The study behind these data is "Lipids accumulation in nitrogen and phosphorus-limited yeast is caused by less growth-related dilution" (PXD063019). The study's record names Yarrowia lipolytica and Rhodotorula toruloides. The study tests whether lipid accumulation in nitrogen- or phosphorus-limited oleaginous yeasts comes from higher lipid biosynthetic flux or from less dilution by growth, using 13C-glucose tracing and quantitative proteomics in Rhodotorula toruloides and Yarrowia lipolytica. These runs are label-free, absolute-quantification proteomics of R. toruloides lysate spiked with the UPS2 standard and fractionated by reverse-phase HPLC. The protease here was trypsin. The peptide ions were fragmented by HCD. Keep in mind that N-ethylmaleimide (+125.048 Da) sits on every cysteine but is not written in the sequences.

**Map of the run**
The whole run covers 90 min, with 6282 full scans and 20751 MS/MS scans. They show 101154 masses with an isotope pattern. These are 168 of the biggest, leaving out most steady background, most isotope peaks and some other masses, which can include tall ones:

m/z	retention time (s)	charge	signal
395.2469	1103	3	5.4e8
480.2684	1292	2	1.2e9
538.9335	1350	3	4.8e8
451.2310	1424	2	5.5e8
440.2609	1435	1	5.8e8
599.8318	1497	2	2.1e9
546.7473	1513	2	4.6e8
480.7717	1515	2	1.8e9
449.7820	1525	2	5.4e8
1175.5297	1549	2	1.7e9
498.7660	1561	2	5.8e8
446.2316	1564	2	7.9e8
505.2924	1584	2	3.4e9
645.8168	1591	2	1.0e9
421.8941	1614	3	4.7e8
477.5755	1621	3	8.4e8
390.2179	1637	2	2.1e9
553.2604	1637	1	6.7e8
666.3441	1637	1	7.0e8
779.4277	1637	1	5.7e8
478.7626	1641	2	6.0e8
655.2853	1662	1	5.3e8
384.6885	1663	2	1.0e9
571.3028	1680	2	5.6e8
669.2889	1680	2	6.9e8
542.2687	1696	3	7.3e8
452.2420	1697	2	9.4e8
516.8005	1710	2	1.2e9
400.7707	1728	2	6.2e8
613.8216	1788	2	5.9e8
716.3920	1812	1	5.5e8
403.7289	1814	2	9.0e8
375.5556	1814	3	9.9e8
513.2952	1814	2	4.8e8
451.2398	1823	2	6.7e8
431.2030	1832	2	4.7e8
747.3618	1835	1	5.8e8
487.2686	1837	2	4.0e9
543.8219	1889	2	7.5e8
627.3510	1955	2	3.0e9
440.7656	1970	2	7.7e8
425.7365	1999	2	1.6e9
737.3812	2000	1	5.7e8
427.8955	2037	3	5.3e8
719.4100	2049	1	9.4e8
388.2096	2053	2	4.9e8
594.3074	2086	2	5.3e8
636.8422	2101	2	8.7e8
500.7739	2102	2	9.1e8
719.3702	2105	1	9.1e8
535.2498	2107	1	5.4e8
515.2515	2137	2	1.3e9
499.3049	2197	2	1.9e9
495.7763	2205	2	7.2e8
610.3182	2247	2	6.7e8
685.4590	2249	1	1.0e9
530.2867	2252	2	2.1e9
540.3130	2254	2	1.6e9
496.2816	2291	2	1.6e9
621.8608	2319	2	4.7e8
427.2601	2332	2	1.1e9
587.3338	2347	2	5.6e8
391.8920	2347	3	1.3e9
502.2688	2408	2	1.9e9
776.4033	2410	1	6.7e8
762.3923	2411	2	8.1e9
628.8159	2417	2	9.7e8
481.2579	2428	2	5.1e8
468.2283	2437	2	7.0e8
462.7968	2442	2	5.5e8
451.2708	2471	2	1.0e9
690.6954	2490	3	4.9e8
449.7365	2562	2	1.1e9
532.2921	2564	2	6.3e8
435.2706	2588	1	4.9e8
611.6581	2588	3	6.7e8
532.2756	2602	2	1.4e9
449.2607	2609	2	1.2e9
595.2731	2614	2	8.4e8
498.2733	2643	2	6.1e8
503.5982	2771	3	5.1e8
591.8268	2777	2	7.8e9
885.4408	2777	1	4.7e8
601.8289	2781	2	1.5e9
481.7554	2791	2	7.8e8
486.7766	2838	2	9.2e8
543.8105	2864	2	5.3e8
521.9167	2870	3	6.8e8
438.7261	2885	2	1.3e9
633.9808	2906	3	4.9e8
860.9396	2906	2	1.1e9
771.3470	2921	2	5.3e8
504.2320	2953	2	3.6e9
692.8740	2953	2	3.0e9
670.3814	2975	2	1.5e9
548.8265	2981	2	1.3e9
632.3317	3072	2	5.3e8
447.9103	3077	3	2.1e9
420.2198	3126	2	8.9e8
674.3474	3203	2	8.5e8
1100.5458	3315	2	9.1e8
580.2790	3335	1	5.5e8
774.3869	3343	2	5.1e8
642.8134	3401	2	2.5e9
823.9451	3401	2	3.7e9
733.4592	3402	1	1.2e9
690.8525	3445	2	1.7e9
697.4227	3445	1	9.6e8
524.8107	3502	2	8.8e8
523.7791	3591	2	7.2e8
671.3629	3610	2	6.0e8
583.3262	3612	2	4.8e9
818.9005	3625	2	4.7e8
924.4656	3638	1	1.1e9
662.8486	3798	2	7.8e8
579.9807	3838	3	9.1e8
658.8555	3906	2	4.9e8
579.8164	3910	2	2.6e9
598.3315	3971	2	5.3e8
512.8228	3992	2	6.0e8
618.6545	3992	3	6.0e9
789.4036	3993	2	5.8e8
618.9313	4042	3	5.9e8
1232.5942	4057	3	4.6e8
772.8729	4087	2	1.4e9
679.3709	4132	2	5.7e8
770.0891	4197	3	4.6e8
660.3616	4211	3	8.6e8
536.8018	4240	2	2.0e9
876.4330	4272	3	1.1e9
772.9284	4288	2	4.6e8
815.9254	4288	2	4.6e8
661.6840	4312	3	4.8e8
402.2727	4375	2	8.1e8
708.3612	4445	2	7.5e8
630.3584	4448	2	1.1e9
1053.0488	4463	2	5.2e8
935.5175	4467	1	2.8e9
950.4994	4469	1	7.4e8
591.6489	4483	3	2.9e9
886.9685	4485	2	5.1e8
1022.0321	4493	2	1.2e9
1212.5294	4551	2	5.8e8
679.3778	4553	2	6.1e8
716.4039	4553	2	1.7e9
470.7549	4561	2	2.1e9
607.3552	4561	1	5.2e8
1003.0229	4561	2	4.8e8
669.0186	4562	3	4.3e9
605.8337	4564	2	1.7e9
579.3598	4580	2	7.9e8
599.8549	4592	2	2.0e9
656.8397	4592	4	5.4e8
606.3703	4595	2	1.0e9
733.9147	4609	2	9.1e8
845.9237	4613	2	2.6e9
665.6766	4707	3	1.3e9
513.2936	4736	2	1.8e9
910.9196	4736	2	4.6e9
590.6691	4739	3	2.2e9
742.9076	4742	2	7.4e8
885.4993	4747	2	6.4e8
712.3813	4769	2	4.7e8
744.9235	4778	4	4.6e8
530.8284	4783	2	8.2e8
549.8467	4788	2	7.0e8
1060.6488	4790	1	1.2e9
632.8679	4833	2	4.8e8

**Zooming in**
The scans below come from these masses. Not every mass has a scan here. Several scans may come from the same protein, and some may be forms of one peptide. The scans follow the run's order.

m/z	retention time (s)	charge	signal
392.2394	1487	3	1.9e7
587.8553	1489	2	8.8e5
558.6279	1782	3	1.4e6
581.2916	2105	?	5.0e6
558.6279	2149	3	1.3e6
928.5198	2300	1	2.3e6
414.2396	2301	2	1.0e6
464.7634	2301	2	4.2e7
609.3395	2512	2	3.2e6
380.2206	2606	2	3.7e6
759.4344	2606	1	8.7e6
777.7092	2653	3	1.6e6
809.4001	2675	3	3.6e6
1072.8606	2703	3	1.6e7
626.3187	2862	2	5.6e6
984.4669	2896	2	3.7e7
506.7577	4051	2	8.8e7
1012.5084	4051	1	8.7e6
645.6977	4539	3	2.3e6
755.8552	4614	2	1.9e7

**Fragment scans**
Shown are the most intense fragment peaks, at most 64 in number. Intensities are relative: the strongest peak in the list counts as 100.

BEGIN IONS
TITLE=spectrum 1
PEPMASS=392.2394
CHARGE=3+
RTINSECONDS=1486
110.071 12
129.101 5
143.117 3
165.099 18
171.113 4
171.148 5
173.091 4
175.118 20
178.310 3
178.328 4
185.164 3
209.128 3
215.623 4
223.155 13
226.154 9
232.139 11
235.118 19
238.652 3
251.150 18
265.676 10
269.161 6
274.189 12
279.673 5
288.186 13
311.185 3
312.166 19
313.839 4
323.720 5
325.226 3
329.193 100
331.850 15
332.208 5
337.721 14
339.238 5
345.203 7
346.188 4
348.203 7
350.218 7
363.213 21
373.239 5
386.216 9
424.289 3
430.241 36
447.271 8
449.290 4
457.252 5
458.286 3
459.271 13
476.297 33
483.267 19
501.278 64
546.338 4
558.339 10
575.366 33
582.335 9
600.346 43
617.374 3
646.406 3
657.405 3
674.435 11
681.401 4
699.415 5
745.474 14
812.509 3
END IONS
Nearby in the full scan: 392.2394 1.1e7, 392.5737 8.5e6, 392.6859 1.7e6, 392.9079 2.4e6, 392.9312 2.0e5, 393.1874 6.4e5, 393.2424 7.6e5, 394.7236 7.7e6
Matched peaks: 110.071 [imm H] | 143.117 [int. VA-CO] | 165.099 [y3(2+)] | 171.113 [int. VA] | 173.091 [int. AT] | 175.118 [y1] | 209.128 [b2-NH3] | 215.623 [y4(2+)] | 223.155 [int. HI-CO] | 226.154 [b2] | 232.139 [y2] | 235.118 [int. PH] | 238.652 [b4(2+)] | 251.150 [int. HI] | 279.673 [b5-NH3(2+)] | 288.186 [b5(2+)] | 312.166 [y3-NH3] | 329.193 [y3] | 337.721 [b6(2+)] | 345.203 [b3-H2O] | 346.188 [b3-NH3] | 348.203 [int. PHI] | 350.218 [int. HIV] | 363.213 [b3] | 373.239 [b7(2+)] | 430.241 [y4] | 447.271 [int. PHIV] | 449.290 [int. HIVV] | 458.286 [b4-H2O] | 459.271 [b4-NH3] | 476.297 [b4] | 483.267 [y5-H2O] | 501.278 [y5] | 546.338 [int. PHIVV] | 558.339 [b5-NH3] | 575.366 [b5] | 582.335 [y6-H2O] | 600.346 [y6] | 617.374 [int. PHIVVA] | 657.405 [b6-NH3] | 674.435 [b6] | 681.401 [y7-H2O] | 699.415 [y7] | 745.474 [b7]
Candidate: KPHIVVATPGR [99%]
From: BY PROTMAP: gi|472583684|gb|EMS21308.1| ATP-dependent rrna helicase rrp3 [Rhodosporidium toruloides NP11] gi|647403272|emb|CDR49414.1| RHTO0S26e01244g1_1 [Rhodosporidium toruloides] (FGENESH: predicted gene_4.177, A0A0K3CDB7)

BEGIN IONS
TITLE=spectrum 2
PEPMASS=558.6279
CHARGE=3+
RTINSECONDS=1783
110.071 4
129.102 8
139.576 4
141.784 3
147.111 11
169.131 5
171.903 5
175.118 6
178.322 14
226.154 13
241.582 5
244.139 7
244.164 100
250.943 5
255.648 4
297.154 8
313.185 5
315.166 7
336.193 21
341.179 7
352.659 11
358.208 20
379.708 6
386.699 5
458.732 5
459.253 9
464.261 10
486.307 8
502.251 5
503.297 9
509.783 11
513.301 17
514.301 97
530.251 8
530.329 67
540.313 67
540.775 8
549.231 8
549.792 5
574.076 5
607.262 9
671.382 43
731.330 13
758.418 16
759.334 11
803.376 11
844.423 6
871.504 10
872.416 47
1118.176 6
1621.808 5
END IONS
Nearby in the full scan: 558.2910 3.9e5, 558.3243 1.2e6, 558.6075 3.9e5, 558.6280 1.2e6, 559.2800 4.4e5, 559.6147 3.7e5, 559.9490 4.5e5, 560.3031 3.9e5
Matched peaks: 110.071 [imm H] | 175.118 [y1] | 336.193 [y6(2+)] | 352.659 [b7(2+)] | 379.708 [y7(2+)] | 458.732 [b9(2+)] | 502.251 [b10(2+)] | 503.297 [y4] | 607.262 [b6] | 671.382 [y6] | 758.418 [y7] | 803.376 [b8] | 871.504 [y8]
Candidate: SAHH(+15.99)SAPVLSPATVQR [20%]; alternatively SAH(+15.99)HSAPVLSPATVQR [20%]
Localization is not certain.
From: BY PROTMAP: gi|472583343|gb|EMS20986.1| Glutathione S-transferase [Rhodosporidium toruloides NP11] gi|647401746|emb|CDR48101.1| RHTO0S16e01266g1_1 [Rhodosporidium toruloides] (FGENESH: predicted gene_2.276, A0A0K3CDI5), if the peptide is right

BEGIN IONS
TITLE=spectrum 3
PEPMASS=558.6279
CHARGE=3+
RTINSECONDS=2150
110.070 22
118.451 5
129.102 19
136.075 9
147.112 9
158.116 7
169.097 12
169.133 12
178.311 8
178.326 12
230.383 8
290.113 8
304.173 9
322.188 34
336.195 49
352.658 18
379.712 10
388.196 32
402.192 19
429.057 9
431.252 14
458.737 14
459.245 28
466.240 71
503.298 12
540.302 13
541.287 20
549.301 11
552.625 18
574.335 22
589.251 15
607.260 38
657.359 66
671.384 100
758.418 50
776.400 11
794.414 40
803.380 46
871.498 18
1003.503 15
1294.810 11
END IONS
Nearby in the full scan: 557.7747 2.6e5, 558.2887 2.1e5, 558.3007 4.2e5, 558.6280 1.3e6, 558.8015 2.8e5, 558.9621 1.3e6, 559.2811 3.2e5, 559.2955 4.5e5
Matched peaks: 110.070 [imm H] | 169.097 [int. AP] | 336.195 [y6(2+)] | 352.658 [b7(2+)] | 379.712 [y7(2+)] | 402.192 [b8(2+)] | 458.737 [b9(2+)] | 503.298 [y4] | 552.625 [prec-H2O(3+)] | 574.335 [y5] | 589.251 [b6-H2O] | 607.260 [b6] | 671.384 [y6] | 758.418 [y7] | 803.380 [b8] | 871.498 [y8] | 1003.503 [b10]
Candidate: SAHH(+15.99)SAPVLSPATVQR [20%]; alternatively SAH(+15.99)HSAPVLSPATVQR [20%]
Localization is not certain.
From: BY PROTMAP: gi|472583343|gb|EMS20986.1| Glutathione S-transferase [Rhodosporidium toruloides NP11] gi|647401746|emb|CDR48101.1| RHTO0S16e01266g1_1 [Rhodosporidium toruloides] (FGENESH: predicted gene_2.276, A0A0K3CDI5), if the peptide is right

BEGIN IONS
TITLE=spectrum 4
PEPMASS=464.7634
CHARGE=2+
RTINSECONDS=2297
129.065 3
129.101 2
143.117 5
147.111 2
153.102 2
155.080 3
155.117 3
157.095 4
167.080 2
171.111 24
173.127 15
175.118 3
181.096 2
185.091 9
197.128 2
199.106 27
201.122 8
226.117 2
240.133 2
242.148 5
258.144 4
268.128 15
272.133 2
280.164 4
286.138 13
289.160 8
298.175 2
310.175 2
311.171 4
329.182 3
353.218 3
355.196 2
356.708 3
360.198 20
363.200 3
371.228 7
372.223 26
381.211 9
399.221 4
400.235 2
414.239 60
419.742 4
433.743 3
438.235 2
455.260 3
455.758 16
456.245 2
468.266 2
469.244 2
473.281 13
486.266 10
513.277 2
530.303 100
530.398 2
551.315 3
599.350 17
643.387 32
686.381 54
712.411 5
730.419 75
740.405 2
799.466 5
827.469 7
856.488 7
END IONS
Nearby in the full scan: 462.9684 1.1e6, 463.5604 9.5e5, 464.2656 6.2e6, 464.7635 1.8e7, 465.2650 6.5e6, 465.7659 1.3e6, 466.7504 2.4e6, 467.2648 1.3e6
Matched peaks: 157.095 [int. PS-CO] | 167.080 [int. PS-H2O] | 171.111 [a2] | 173.127 [int. SI-CO] | 175.118 [y1] | 181.096 [b2-H2O] | 185.091 [int. PS] | 199.106 [b2] | 201.122 [int. SI] | 258.144 [a3] | 268.128 [b3-H2O] | 272.133 [y3-NH3] | 280.164 [int. PSI-H2O] | 286.138 [b3] | 289.160 [y3] | 298.175 [int. PSI] | 355.196 [int. PSIG] | 356.708 [y8-H2O(2+)] | 360.198 [y4] | 371.228 [a4] | 381.211 [b4-H2O] | 399.221 [b4] | 414.239 [y9(2+)] | 438.235 [b5-H2O] | 455.758 [prec-H2O(2+)] | 456.245 [b5] | 473.281 [y5] | 513.277 [y6-NH3] | 530.303 [y6] | 551.315 [b6-H2O] | 643.387 [y7] | 712.411 [y8-H2O] | 730.419 [y8] | 827.469 [y9]
Candidate: TPSIGLAGGR [99%]
From: BY PROTMAP: gi|472583503|gb|EMS21136.1| protein of RNA polymerase III Rpc4 family [Rhodosporidium toruloides NP11] gi|647396866|emb|CDR39503.1| RHTO0S04e05820g1_1 [Rhodosporidium toruloides] (FGENESH: predicted gene_1.243, A0A0K3C6W0)
Probable second peptide in the scan: AGLSLNPGAK, charge 2, m/z 464.27; its peaks: 129.065 [b2] | 147.111 [y1] | 242.148 [b3] | 329.182 [b4] | 372.223 [y4] | 486.266 [y5] | 599.350 [y6] | 686.381 [y7] | 799.466 [y8] | 856.488 [y9]

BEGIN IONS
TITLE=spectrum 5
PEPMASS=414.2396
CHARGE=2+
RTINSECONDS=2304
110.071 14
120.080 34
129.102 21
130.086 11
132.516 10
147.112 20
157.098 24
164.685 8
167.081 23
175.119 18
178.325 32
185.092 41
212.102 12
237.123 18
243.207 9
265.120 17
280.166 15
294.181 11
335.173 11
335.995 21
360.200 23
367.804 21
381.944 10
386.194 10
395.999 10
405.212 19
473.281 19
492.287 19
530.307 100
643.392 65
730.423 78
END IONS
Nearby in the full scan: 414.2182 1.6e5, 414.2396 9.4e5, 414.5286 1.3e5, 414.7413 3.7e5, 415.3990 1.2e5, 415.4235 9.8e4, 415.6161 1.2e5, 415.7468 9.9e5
Against scan 4, this peptide measures about 101.05 Da lighter. The two peak together, so the shorter may have broken off the longer in the ion source. Recurring here: that scan's y1, y4, y5, y6, y7 and y8. Moved by the same mass: that scan's b3 to 185.092 (b2 here).
Matched peaks: 157.098 [a2] | 167.081 [b2-H2O] | 175.119 [y1] | 185.092 [b2] | 280.166 [b3-H2O] | 360.200 [y4] | 473.281 [y5] | 530.307 [y6] | 643.392 [y7] | 730.423 [y8]
Candidate: PSIGLAGGR [99%]
From: BY PROTMAP: gi|472583503|gb|EMS21136.1| protein of RNA polymerase III Rpc4 family [Rhodosporidium toruloides NP11] gi|647396866|emb|CDR39503.1| RHTO0S04e05820g1_1 [Rhodosporidium toruloides] (FGENESH: predicted gene_1.243, A0A0K3C6W0)

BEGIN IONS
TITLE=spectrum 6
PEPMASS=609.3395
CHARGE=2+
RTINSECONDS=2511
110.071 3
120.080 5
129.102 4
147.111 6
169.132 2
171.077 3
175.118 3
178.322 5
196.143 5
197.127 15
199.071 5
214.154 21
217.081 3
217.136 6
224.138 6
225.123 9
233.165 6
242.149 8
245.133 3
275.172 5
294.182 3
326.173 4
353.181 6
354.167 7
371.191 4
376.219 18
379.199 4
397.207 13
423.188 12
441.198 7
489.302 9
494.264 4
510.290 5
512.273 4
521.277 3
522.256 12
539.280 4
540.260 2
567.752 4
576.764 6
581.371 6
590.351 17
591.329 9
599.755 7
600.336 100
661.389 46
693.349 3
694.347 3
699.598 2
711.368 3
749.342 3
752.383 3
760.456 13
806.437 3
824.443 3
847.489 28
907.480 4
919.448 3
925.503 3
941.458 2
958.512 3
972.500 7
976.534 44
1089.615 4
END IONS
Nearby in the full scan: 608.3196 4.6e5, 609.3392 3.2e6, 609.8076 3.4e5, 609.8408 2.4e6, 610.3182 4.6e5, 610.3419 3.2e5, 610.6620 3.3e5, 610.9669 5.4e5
Matched peaks: 129.102 [y1-H2O] | 147.111 [y1] | 199.071 [int. ES-H2O] | 214.154 [a2] | 217.081 [int. ES] | 224.138 [b2-H2O] | 225.123 [b2-NH3] | 242.149 [b2] | 275.172 [y2] | 353.181 [b3-H2O] | 354.167 [b3-NH3] | 371.191 [b3] | 376.219 [y3] | 441.198 [b4-NH3] | 489.302 [y4] | 539.280 [b5-H2O] | 540.260 [b5-NH3] | 590.351 [y5] | 600.336 [prec-H2O(2+)] | 661.389 [y6] | 711.368 [b7-H2O] | 760.456 [y7] | 824.443 [b8-H2O] | 847.489 [y8] | 925.503 [b9-H2O] | 958.512 [y9-H2O] | 976.534 [y9] | 1089.615 [y10]
Candidate: QLESVATITQK [99%]
From: BY PROTMAP: gi|342319618|gb|EGU11565.1| Proteophosphoglycan ppg4 [Rhodotorula glutinis ATCC 204091] (FGENESH: predicted gene_6.114, A0A0K3CJJ5)

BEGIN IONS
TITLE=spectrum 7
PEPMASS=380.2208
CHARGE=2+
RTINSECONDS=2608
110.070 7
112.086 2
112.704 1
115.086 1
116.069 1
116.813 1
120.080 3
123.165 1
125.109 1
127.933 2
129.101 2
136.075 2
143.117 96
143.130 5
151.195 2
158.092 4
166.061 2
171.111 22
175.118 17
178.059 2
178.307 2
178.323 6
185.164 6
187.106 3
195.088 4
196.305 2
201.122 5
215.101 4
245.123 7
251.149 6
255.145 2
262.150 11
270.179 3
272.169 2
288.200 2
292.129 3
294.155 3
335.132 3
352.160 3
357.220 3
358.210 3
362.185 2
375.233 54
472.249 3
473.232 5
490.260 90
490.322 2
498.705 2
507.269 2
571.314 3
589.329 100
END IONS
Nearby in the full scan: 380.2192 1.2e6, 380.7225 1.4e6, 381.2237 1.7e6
Matched peaks: 112.086 [imm R-NH3] | 143.117 [a2] | 158.092 [y1-NH3] | 171.111 [b2] | 175.118 [y1] | 187.106 [int. VD-CO] | 201.122 [int. LS] | 215.101 [int. VD] | 245.123 [y2-NH3] | 262.150 [y2] | 270.179 [b3] | 357.220 [y3-H2O] | 358.210 [y3-NH3] | 375.233 [y3] | 472.249 [y4-H2O] | 473.232 [y4-NH3] | 490.260 [y4] | 571.314 [y5-H2O] | 589.329 [y5]
Candidate: GLVDLSR [99%]
From: Mediator of RNA polymerase II transcription subunit 18 (AAT19DRAFT_11291, A0A2S9ZXS3)

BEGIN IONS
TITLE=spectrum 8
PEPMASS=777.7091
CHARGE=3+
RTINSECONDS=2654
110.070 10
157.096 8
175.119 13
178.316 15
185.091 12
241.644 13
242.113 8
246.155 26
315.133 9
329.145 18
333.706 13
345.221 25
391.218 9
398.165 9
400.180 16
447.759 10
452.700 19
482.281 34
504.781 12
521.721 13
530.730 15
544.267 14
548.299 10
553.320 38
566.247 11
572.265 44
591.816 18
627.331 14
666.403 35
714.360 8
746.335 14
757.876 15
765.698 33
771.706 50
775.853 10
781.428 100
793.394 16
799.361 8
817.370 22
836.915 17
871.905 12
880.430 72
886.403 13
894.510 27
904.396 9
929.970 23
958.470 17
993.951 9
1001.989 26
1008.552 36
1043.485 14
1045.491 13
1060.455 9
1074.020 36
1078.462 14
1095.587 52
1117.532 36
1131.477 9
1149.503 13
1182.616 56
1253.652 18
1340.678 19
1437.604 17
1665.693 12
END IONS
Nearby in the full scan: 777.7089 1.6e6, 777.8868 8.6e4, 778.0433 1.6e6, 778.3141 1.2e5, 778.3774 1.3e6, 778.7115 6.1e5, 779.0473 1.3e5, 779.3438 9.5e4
Matched peaks: 110.070 [imm H] | 157.096 [a2] | 175.119 [y1] | 185.091 [b2] | 241.644 [y4(2+)] | 242.113 [b3] | 246.155 [y2] | 329.145 [b4] | 333.706 [y6(2+)] | 345.221 [y3] | 391.218 [y7(2+)] | 398.165 [b5-H2O] | 447.759 [y8(2+)] | 482.281 [y4] | 504.781 [y9(2+)] | 544.267 [a7] | 548.299 [y10(2+)] | 553.320 [y5] | 572.265 [b7] | 591.816 [y11(2+)] | 627.331 [y12(2+)] | 666.403 [y6] | 714.360 [y14(2+)] | 746.335 [b9] | 757.876 [y15(2+)] | 771.706 [prec-H2O(3+)] | 781.428 [y7] | 793.394 [y16(2+)] | 799.361 [b10-H2O] | 817.370 [b10] | 836.915 [y17(2+)] | 871.905 [y18-NH3(2+)] | 880.430 [y18(2+)] | 894.510 [y8] | 904.396 [b11] | 929.970 [y19(2+)] | 958.470 [y20(2+)] | 993.951 [b22(2+)] | 1001.989 [y21(2+)] | 1008.552 [y9] | 1043.485 [b23(2+)] | 1045.491 [y22(2+)] | 1060.455 [b13-H2O] | 1074.020 [y23(2+)] | 1078.462 [b13] | 1095.587 [y10] | 1117.532 [y24(2+)] | 1131.477 [b14-H2O] | 1149.503 [b14] | 1182.616 [y11] | 1253.652 [y12] | 1340.678 [y13] | 1437.604 [b17] | 1665.693 [b19]
Candidate: PSGSSGVSSASSSASSNIDLAHVAR [99%]
From: Hst3 protein (FGENESH: predicted gene_3.49, A0A0K3CAR2)

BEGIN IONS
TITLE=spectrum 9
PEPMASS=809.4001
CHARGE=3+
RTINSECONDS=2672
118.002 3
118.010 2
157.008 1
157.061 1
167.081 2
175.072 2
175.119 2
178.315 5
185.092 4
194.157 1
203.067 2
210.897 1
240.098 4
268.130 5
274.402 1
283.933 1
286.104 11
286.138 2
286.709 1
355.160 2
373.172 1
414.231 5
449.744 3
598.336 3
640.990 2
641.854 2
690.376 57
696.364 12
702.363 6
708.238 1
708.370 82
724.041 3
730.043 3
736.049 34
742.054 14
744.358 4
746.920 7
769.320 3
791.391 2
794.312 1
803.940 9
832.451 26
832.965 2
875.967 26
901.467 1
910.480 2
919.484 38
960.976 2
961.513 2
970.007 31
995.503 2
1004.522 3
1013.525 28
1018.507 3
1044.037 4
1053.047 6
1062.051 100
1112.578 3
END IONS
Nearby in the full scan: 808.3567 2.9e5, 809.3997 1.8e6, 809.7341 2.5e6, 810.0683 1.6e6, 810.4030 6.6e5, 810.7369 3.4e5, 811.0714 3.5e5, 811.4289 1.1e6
Matched peaks: 167.081 [int. PS-H2O] | 175.072 [a2] | 175.119 [y1] | 185.092 [int. PS] | 203.067 [b2] | 286.104 [b3-H2O] | 373.172 [int. STPS] | 414.231 [y7(2+)] | 449.744 [y8(2+)] | 598.336 [y11(2+)] | 641.854 [y12(2+)] | 690.376 [y13(2+)] | 708.370 [y21(3+)] | 742.054 [y22(3+)] | 746.920 [y14(2+)] | 803.940 [y15(2+)] | 832.451 [y16(2+)] | 875.967 [y17(2+)] | 910.480 [y18-H2O(2+)] | 919.484 [y18(2+)] | 970.007 [y19(2+)] | 1004.522 [y20-H2O(2+)] | 1013.525 [y20(2+)] | 1053.047 [y21-H2O(2+)] | 1062.051 [y21(2+)] | 1112.578 [y22(2+)]
Candidate: DSTPSTSSGNIPSPSLAPSQPSRR [99%]
From: BY PROTMAP: gi|342318908|gb|EGU10864.1| RNA binding protein [Rhodotorula glutinis ATCC 204091] (FGENESH: predicted gene_15.205, A0A0K3CPZ8)

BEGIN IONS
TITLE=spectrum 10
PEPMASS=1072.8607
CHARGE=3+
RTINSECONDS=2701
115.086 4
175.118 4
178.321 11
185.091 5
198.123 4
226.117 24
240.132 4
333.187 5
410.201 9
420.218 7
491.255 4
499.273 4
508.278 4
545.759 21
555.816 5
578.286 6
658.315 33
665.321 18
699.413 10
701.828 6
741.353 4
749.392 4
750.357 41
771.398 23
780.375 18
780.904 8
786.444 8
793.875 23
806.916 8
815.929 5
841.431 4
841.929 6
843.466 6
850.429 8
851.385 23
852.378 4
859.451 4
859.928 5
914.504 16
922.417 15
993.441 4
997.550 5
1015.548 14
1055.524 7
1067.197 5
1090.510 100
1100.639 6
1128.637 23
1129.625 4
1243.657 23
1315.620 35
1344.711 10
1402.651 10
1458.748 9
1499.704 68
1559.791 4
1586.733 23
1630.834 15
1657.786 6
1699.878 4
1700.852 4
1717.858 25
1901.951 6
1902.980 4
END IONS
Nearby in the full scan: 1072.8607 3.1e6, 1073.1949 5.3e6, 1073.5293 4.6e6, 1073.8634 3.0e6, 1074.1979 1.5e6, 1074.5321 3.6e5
Matched peaks: 175.118 [y1] | 185.091 [int. SP] | 198.123 [int. PQ-CO] | 226.117 [int. PQ] | 240.132 [int. PAA] | 333.187 [y3] | 410.201 [int. PSPQ] | 420.218 [y4] | 491.255 [y5] | 499.273 [b11-H2O(2+)] | 508.278 [b11(2+)] | 545.759 [y12(2+)] | 555.816 [b12-H2O(2+)] | 578.286 [y6] | 658.315 [y14(2+)] | 665.321 [y7] | 699.413 [b7] | 701.828 [y15(2+)] | 741.353 [y16-H2O(2+)] | 750.357 [y16(2+)] | 771.398 [b16-H2O(2+)] | 786.444 [b8] | 793.875 [y17(2+)] | 806.916 [b17-H2O(2+)] | 815.929 [b17(2+)] | 843.466 [b9] | 850.429 [b18-H2O(2+)] | 851.385 [y9] | 914.504 [b10] | 922.417 [y10] | 997.550 [b11-H2O] | 1015.548 [b11] | 1055.524 [b22-NH3(2+)] | 1067.197 [prec-NH3(3+)] | 1090.510 [y12] | 1100.639 [a12] | 1128.637 [b12] | 1243.657 [b13] | 1315.620 [y14] | 1344.711 [b14] | 1402.651 [y15] | 1458.748 [b15] | 1499.704 [y16] | 1559.791 [b16] | 1586.733 [y17] | 1630.834 [b17] | 1657.786 [y18] | 1700.852 [b18-NH3] | 1717.858 [b18] | 1901.951 [b20]
Candidate: RVGATTLSGATIDTNTASPSPQPAAADSSASASR [99%]
From: BY PROTMAP: gi|472583503|gb|EMS21136.1| protein of RNA polymerase III Rpc4 family [Rhodosporidium toruloides NP11] gi|647396866|emb|CDR39503.1| RHTO0S04e05820g1_1 [Rhodosporidium toruloides] (FGENESH: predicted gene_1.243, A0A0K3C6W0)

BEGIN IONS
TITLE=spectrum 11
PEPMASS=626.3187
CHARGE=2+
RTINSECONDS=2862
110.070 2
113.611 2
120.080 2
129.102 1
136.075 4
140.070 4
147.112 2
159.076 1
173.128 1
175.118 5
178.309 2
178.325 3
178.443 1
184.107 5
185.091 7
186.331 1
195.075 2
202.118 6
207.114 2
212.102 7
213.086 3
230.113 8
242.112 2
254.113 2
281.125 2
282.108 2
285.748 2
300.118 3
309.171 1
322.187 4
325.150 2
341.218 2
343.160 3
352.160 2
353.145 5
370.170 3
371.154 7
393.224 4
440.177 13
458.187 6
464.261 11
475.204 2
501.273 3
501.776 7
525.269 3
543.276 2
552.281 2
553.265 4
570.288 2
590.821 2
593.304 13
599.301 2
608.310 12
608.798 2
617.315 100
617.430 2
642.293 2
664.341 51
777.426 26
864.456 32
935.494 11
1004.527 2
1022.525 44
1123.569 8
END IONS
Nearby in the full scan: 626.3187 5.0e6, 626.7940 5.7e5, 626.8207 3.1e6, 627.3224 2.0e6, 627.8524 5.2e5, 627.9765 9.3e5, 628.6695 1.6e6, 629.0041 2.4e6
Matched peaks: 120.080 [imm F] | 159.076 [int. SA] | 175.118 [y1] | 202.118 [a2] | 212.102 [b2-H2O] | 213.086 [b2-NH3] | 230.113 [b2] | 300.118 [b3-NH3] | 322.187 [y2] | 343.160 [int. AEAA] | 370.170 [b4-H2O] | 371.154 [b4-NH3] | 393.224 [y3] | 458.187 [b5-NH3] | 464.261 [y4] | 570.288 [b6-H2O] | 593.304 [y5] | 617.315 [prec-H2O(2+)] | 664.341 [y6] | 777.426 [y7] | 864.456 [y8] | 935.494 [y9] | 1022.525 [y10] | 1123.569 [y11]
Candidate: QTSASIAEAAFR [99%]
From: Proteophosphoglycan ppg4 (FGENESH: predicted gene_1.142, A0A0K3CAX6)

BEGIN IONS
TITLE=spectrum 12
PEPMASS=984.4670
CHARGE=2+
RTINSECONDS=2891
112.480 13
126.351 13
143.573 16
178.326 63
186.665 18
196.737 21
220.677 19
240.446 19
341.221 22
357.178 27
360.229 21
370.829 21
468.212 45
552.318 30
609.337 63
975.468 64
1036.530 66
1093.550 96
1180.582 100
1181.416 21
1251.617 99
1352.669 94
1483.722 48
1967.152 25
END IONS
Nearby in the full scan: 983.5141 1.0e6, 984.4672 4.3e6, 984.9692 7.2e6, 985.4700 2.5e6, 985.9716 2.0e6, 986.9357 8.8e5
Matched peaks: 341.221 [y3] | 357.178 [b3] | 468.212 [b4-NH3] | 552.318 [y6] | 609.337 [y7] | 975.468 [prec-H2O(2+)] | 1036.530 [y11] | 1093.550 [y12] | 1180.582 [y13] | 1251.617 [y14] | 1352.669 [y15] | 1483.722 [y16]
Candidate: QDLQMTASGPMAQGPGGPPK [99%]
From: BY PROTMAP: gi|472583503|gb|EMS21136.1| protein of RNA polymerase III Rpc4 family [Rhodosporidium toruloides NP11] gi|647396866|emb|CDR39503.1| RHTO0S04e05820g1_1 [Rhodosporidium toruloides] (FGENESH: predicted gene_1.243, A0A0K3C6W0)

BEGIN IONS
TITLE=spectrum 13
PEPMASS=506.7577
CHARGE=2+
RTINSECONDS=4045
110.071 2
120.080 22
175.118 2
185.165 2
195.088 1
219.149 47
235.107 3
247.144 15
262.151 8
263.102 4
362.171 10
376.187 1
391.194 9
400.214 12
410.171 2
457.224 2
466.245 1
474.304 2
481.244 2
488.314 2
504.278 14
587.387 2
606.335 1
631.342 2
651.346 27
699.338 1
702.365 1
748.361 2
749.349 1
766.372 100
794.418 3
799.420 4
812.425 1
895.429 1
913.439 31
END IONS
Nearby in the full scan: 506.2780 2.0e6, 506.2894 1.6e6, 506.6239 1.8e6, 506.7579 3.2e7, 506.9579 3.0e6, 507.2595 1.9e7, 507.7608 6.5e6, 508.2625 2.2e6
Matched peaks: 120.080 [imm F] | 175.118 [y1] | 219.149 [a2] | 235.107 [int. FD-CO] | 247.144 [b2] | 262.151 [y2] | 263.102 [int. FD] | 362.171 [b3] | 376.187 [int. DFL] | 391.194 [y3] | 410.171 [int. FDF] | 457.224 [y7(2+)] | 504.278 [y4] | 651.346 [y5] | 748.361 [y6-H2O] | 749.349 [y6-NH3] | 766.372 [y6] | 895.429 [y7-H2O] | 913.439 [y7]
Candidate: VFDFLESR [99%]
From: BY PROTMAP: gi|472583343|gb|EMS20986.1| Glutathione S-transferase [Rhodosporidium toruloides NP11] gi|647401746|emb|CDR48101.1| RHTO0S16e01266g1_1 [Rhodosporidium toruloides] (FGENESH: predicted gene_2.276, A0A0K3CDI5)

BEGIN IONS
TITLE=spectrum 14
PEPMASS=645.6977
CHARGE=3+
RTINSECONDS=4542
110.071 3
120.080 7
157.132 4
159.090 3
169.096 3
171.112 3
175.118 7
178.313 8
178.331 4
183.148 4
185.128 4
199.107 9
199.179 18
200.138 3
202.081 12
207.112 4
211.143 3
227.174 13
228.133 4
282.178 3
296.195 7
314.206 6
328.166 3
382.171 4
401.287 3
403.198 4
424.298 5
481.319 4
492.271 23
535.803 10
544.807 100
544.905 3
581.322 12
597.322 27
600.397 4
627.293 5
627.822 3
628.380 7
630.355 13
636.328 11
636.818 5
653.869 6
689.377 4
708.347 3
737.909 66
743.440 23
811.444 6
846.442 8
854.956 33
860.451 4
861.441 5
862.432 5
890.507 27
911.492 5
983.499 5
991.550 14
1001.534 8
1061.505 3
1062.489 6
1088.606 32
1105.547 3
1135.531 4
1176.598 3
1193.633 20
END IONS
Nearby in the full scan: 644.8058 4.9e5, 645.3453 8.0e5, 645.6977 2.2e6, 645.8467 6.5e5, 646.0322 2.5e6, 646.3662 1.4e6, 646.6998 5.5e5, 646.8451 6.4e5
Matched peaks: 110.071 [imm H] | 120.080 [imm F] | 175.118 [y1] | 199.179 [a2] | 227.174 [b2] | 282.178 [int. PAI] | 296.195 [b3-H2O] | 314.206 [b3] | 403.198 [int. SFPA] | 597.322 [y11(2+)] | 653.869 [y12(2+)] | 689.377 [y13(2+)] | 737.909 [y14(2+)] | 811.444 [y15(2+)] | 846.442 [y8] | 854.956 [y16(2+)] | 911.492 [y17(2+)] | 983.499 [y9] | 1176.598 [y11-NH3] | 1193.633 [y11]
Candidate: LLSFPAIPLHGQLSQSAR [99%]
From: BY PROTMAP: gi|472583684|gb|EMS21308.1| ATP-dependent rrna helicase rrp3 [Rhodosporidium toruloides NP11] gi|647403272|emb|CDR49414.1| RHTO0S26e01244g1_1 [Rhodosporidium toruloides] (FGENESH: predicted gene_4.177, A0A0K3CDB7)

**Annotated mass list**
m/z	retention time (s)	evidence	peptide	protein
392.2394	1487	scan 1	KPHIVVATPGR	BY PROTMAP: gi|472583684|gb|EMS21308.1| ATP-dependent rrna helicase rrp3 [Rhodosporidium toruloides NP11] gi|647403272|emb|CDR49414.1| RHTO0S26e01244g1_1 [Rhodosporidium toruloides] (A0A0K3CDB7)
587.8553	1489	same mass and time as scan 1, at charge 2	KPHIVVATPGR	BY PROTMAP: gi|472583684|gb|EMS21308.1| ATP-dependent rrna helicase rrp3 [Rhodosporidium toruloides NP11] gi|647403272|emb|CDR49414.1| RHTO0S26e01244g1_1 [Rhodosporidium toruloides] (A0A0K3CDB7)
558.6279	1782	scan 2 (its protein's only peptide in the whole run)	SAHH(+15.99)SAPVLSPATVQR (only a guess)	BY PROTMAP: gi|472583343|gb|EMS20986.1| Glutathione S-transferase [Rhodosporidium toruloides NP11] gi|647401746|emb|CDR48101.1| RHTO0S16e01266g1_1 [Rhodosporidium toruloides] (A0A0K3CDI5), if the peptide is right (rests on one peptide)
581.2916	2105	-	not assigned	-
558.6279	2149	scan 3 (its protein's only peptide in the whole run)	SAHH(+15.99)SAPVLSPATVQR (only a guess)	BY PROTMAP: gi|472583343|gb|EMS20986.1| Glutathione S-transferase [Rhodosporidium toruloides NP11] gi|647401746|emb|CDR48101.1| RHTO0S16e01266g1_1 [Rhodosporidium toruloides] (A0A0K3CDI5), if the peptide is right (rests on one peptide)
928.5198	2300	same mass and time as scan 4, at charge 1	TPSIGLAGGR	BY PROTMAP: gi|472583503|gb|EMS21136.1| protein of RNA polymerase III Rpc4 family [Rhodosporidium toruloides NP11] gi|647396866|emb|CDR39503.1| RHTO0S04e05820g1_1 [Rhodosporidium toruloides] (A0A0K3C6W0)
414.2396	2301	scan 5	PSIGLAGGR	BY PROTMAP: gi|472583503|gb|EMS21136.1| protein of RNA polymerase III Rpc4 family [Rhodosporidium toruloides NP11] gi|647396866|emb|CDR39503.1| RHTO0S04e05820g1_1 [Rhodosporidium toruloides] (A0A0K3C6W0)
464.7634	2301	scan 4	TPSIGLAGGR	BY PROTMAP: gi|472583503|gb|EMS21136.1| protein of RNA polymerase III Rpc4 family [Rhodosporidium toruloides NP11] gi|647396866|emb|CDR39503.1| RHTO0S04e05820g1_1 [Rhodosporidium toruloides] (A0A0K3C6W0)
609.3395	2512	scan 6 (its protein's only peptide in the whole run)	QLESVATITQK	BY PROTMAP: gi|342319618|gb|EGU11565.1| Proteophosphoglycan ppg4 [Rhodotorula glutinis ATCC 204091] (A0A0K3CJJ5) (rests on one peptide)
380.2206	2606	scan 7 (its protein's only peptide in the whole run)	GLVDLSR	Mediator of RNA polymerase II transcription subunit 18 (A0A2S9ZXS3) (rests on one peptide)
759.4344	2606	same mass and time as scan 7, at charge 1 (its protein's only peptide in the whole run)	GLVDLSR	Mediator of RNA polymerase II transcription subunit 18 (A0A2S9ZXS3) (rests on one peptide)
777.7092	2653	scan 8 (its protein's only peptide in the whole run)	PSGSSGVSSASSSASSNIDLAHVAR	Hst3 protein (A0A0K3CAR2) (rests on one peptide)
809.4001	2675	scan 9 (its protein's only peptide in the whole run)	DSTPSTSSGNIPSPSLAPSQPSRR	BY PROTMAP: gi|342318908|gb|EGU10864.1| RNA binding protein [Rhodotorula glutinis ATCC 204091] (A0A0K3CPZ8) (rests on one peptide)
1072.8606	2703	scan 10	RVGATTLSGATIDTNTASPSPQPAAADSSASASR	BY PROTMAP: gi|472583503|gb|EMS21136.1| protein of RNA polymerase III Rpc4 family [Rhodosporidium toruloides NP11] gi|647396866|emb|CDR39503.1| RHTO0S04e05820g1_1 [Rhodosporidium toruloides] (A0A0K3C6W0)
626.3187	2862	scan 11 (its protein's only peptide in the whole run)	QTSASIAEAAFR	Proteophosphoglycan ppg4 (A0A0K3CAX6) (rests on one peptide)
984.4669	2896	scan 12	QDLQMTASGPMAQGPGGPPK	BY PROTMAP: gi|472583503|gb|EMS21136.1| protein of RNA polymerase III Rpc4 family [Rhodosporidium toruloides NP11] gi|647396866|emb|CDR39503.1| RHTO0S04e05820g1_1 [Rhodosporidium toruloides] (A0A0K3C6W0)
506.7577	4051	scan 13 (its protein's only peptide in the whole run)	VFDFLESR	BY PROTMAP: gi|472583343|gb|EMS20986.1| Glutathione S-transferase [Rhodosporidium toruloides NP11] gi|647401746|emb|CDR48101.1| RHTO0S16e01266g1_1 [Rhodosporidium toruloides] (A0A0K3CDI5) (rests on one peptide)
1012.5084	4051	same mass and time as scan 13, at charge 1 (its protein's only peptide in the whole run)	VFDFLESR	BY PROTMAP: gi|472583343|gb|EMS20986.1| Glutathione S-transferase [Rhodosporidium toruloides NP11] gi|647401746|emb|CDR48101.1| RHTO0S16e01266g1_1 [Rhodosporidium toruloides] (A0A0K3CDI5) (rests on one peptide)
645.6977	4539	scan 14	LLSFPAIPLHGQLSQSAR	BY PROTMAP: gi|472583684|gb|EMS21308.1| ATP-dependent rrna helicase rrp3 [Rhodosporidium toruloides NP11] gi|647403272|emb|CDR49414.1| RHTO0S26e01244g1_1 [Rhodosporidium toruloides] (A0A0K3CDB7)
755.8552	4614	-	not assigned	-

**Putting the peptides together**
- Scans 1 and 14: 2 peptides of BY PROTMAP: gi|472583684|gb|EMS21308.1| ATP-dependent rrna helicase rrp3 [Rhodosporidium toruloides NP11] gi|647403272|emb|CDR49414.1| RHTO0S26e01244g1_1 [Rhodosporidium toruloides] (FGENESH: predicted gene_4.177, A0A0K3CDB7). These scans cover residues 171-181 and 315-332 of its 503 residues.
- Scans 4, 5, 10 and 12: 4 peptides of BY PROTMAP: gi|472583503|gb|EMS21136.1| protein of RNA polymerase III Rpc4 family [Rhodosporidium toruloides NP11] gi|647396866|emb|CDR39503.1| RHTO0S04e05820g1_1 [Rhodosporidium toruloides] (FGENESH: predicted gene_1.243, A0A0K3C6W0). These scans cover residues 17-50, 115-124 and 192-211 of its 610 residues.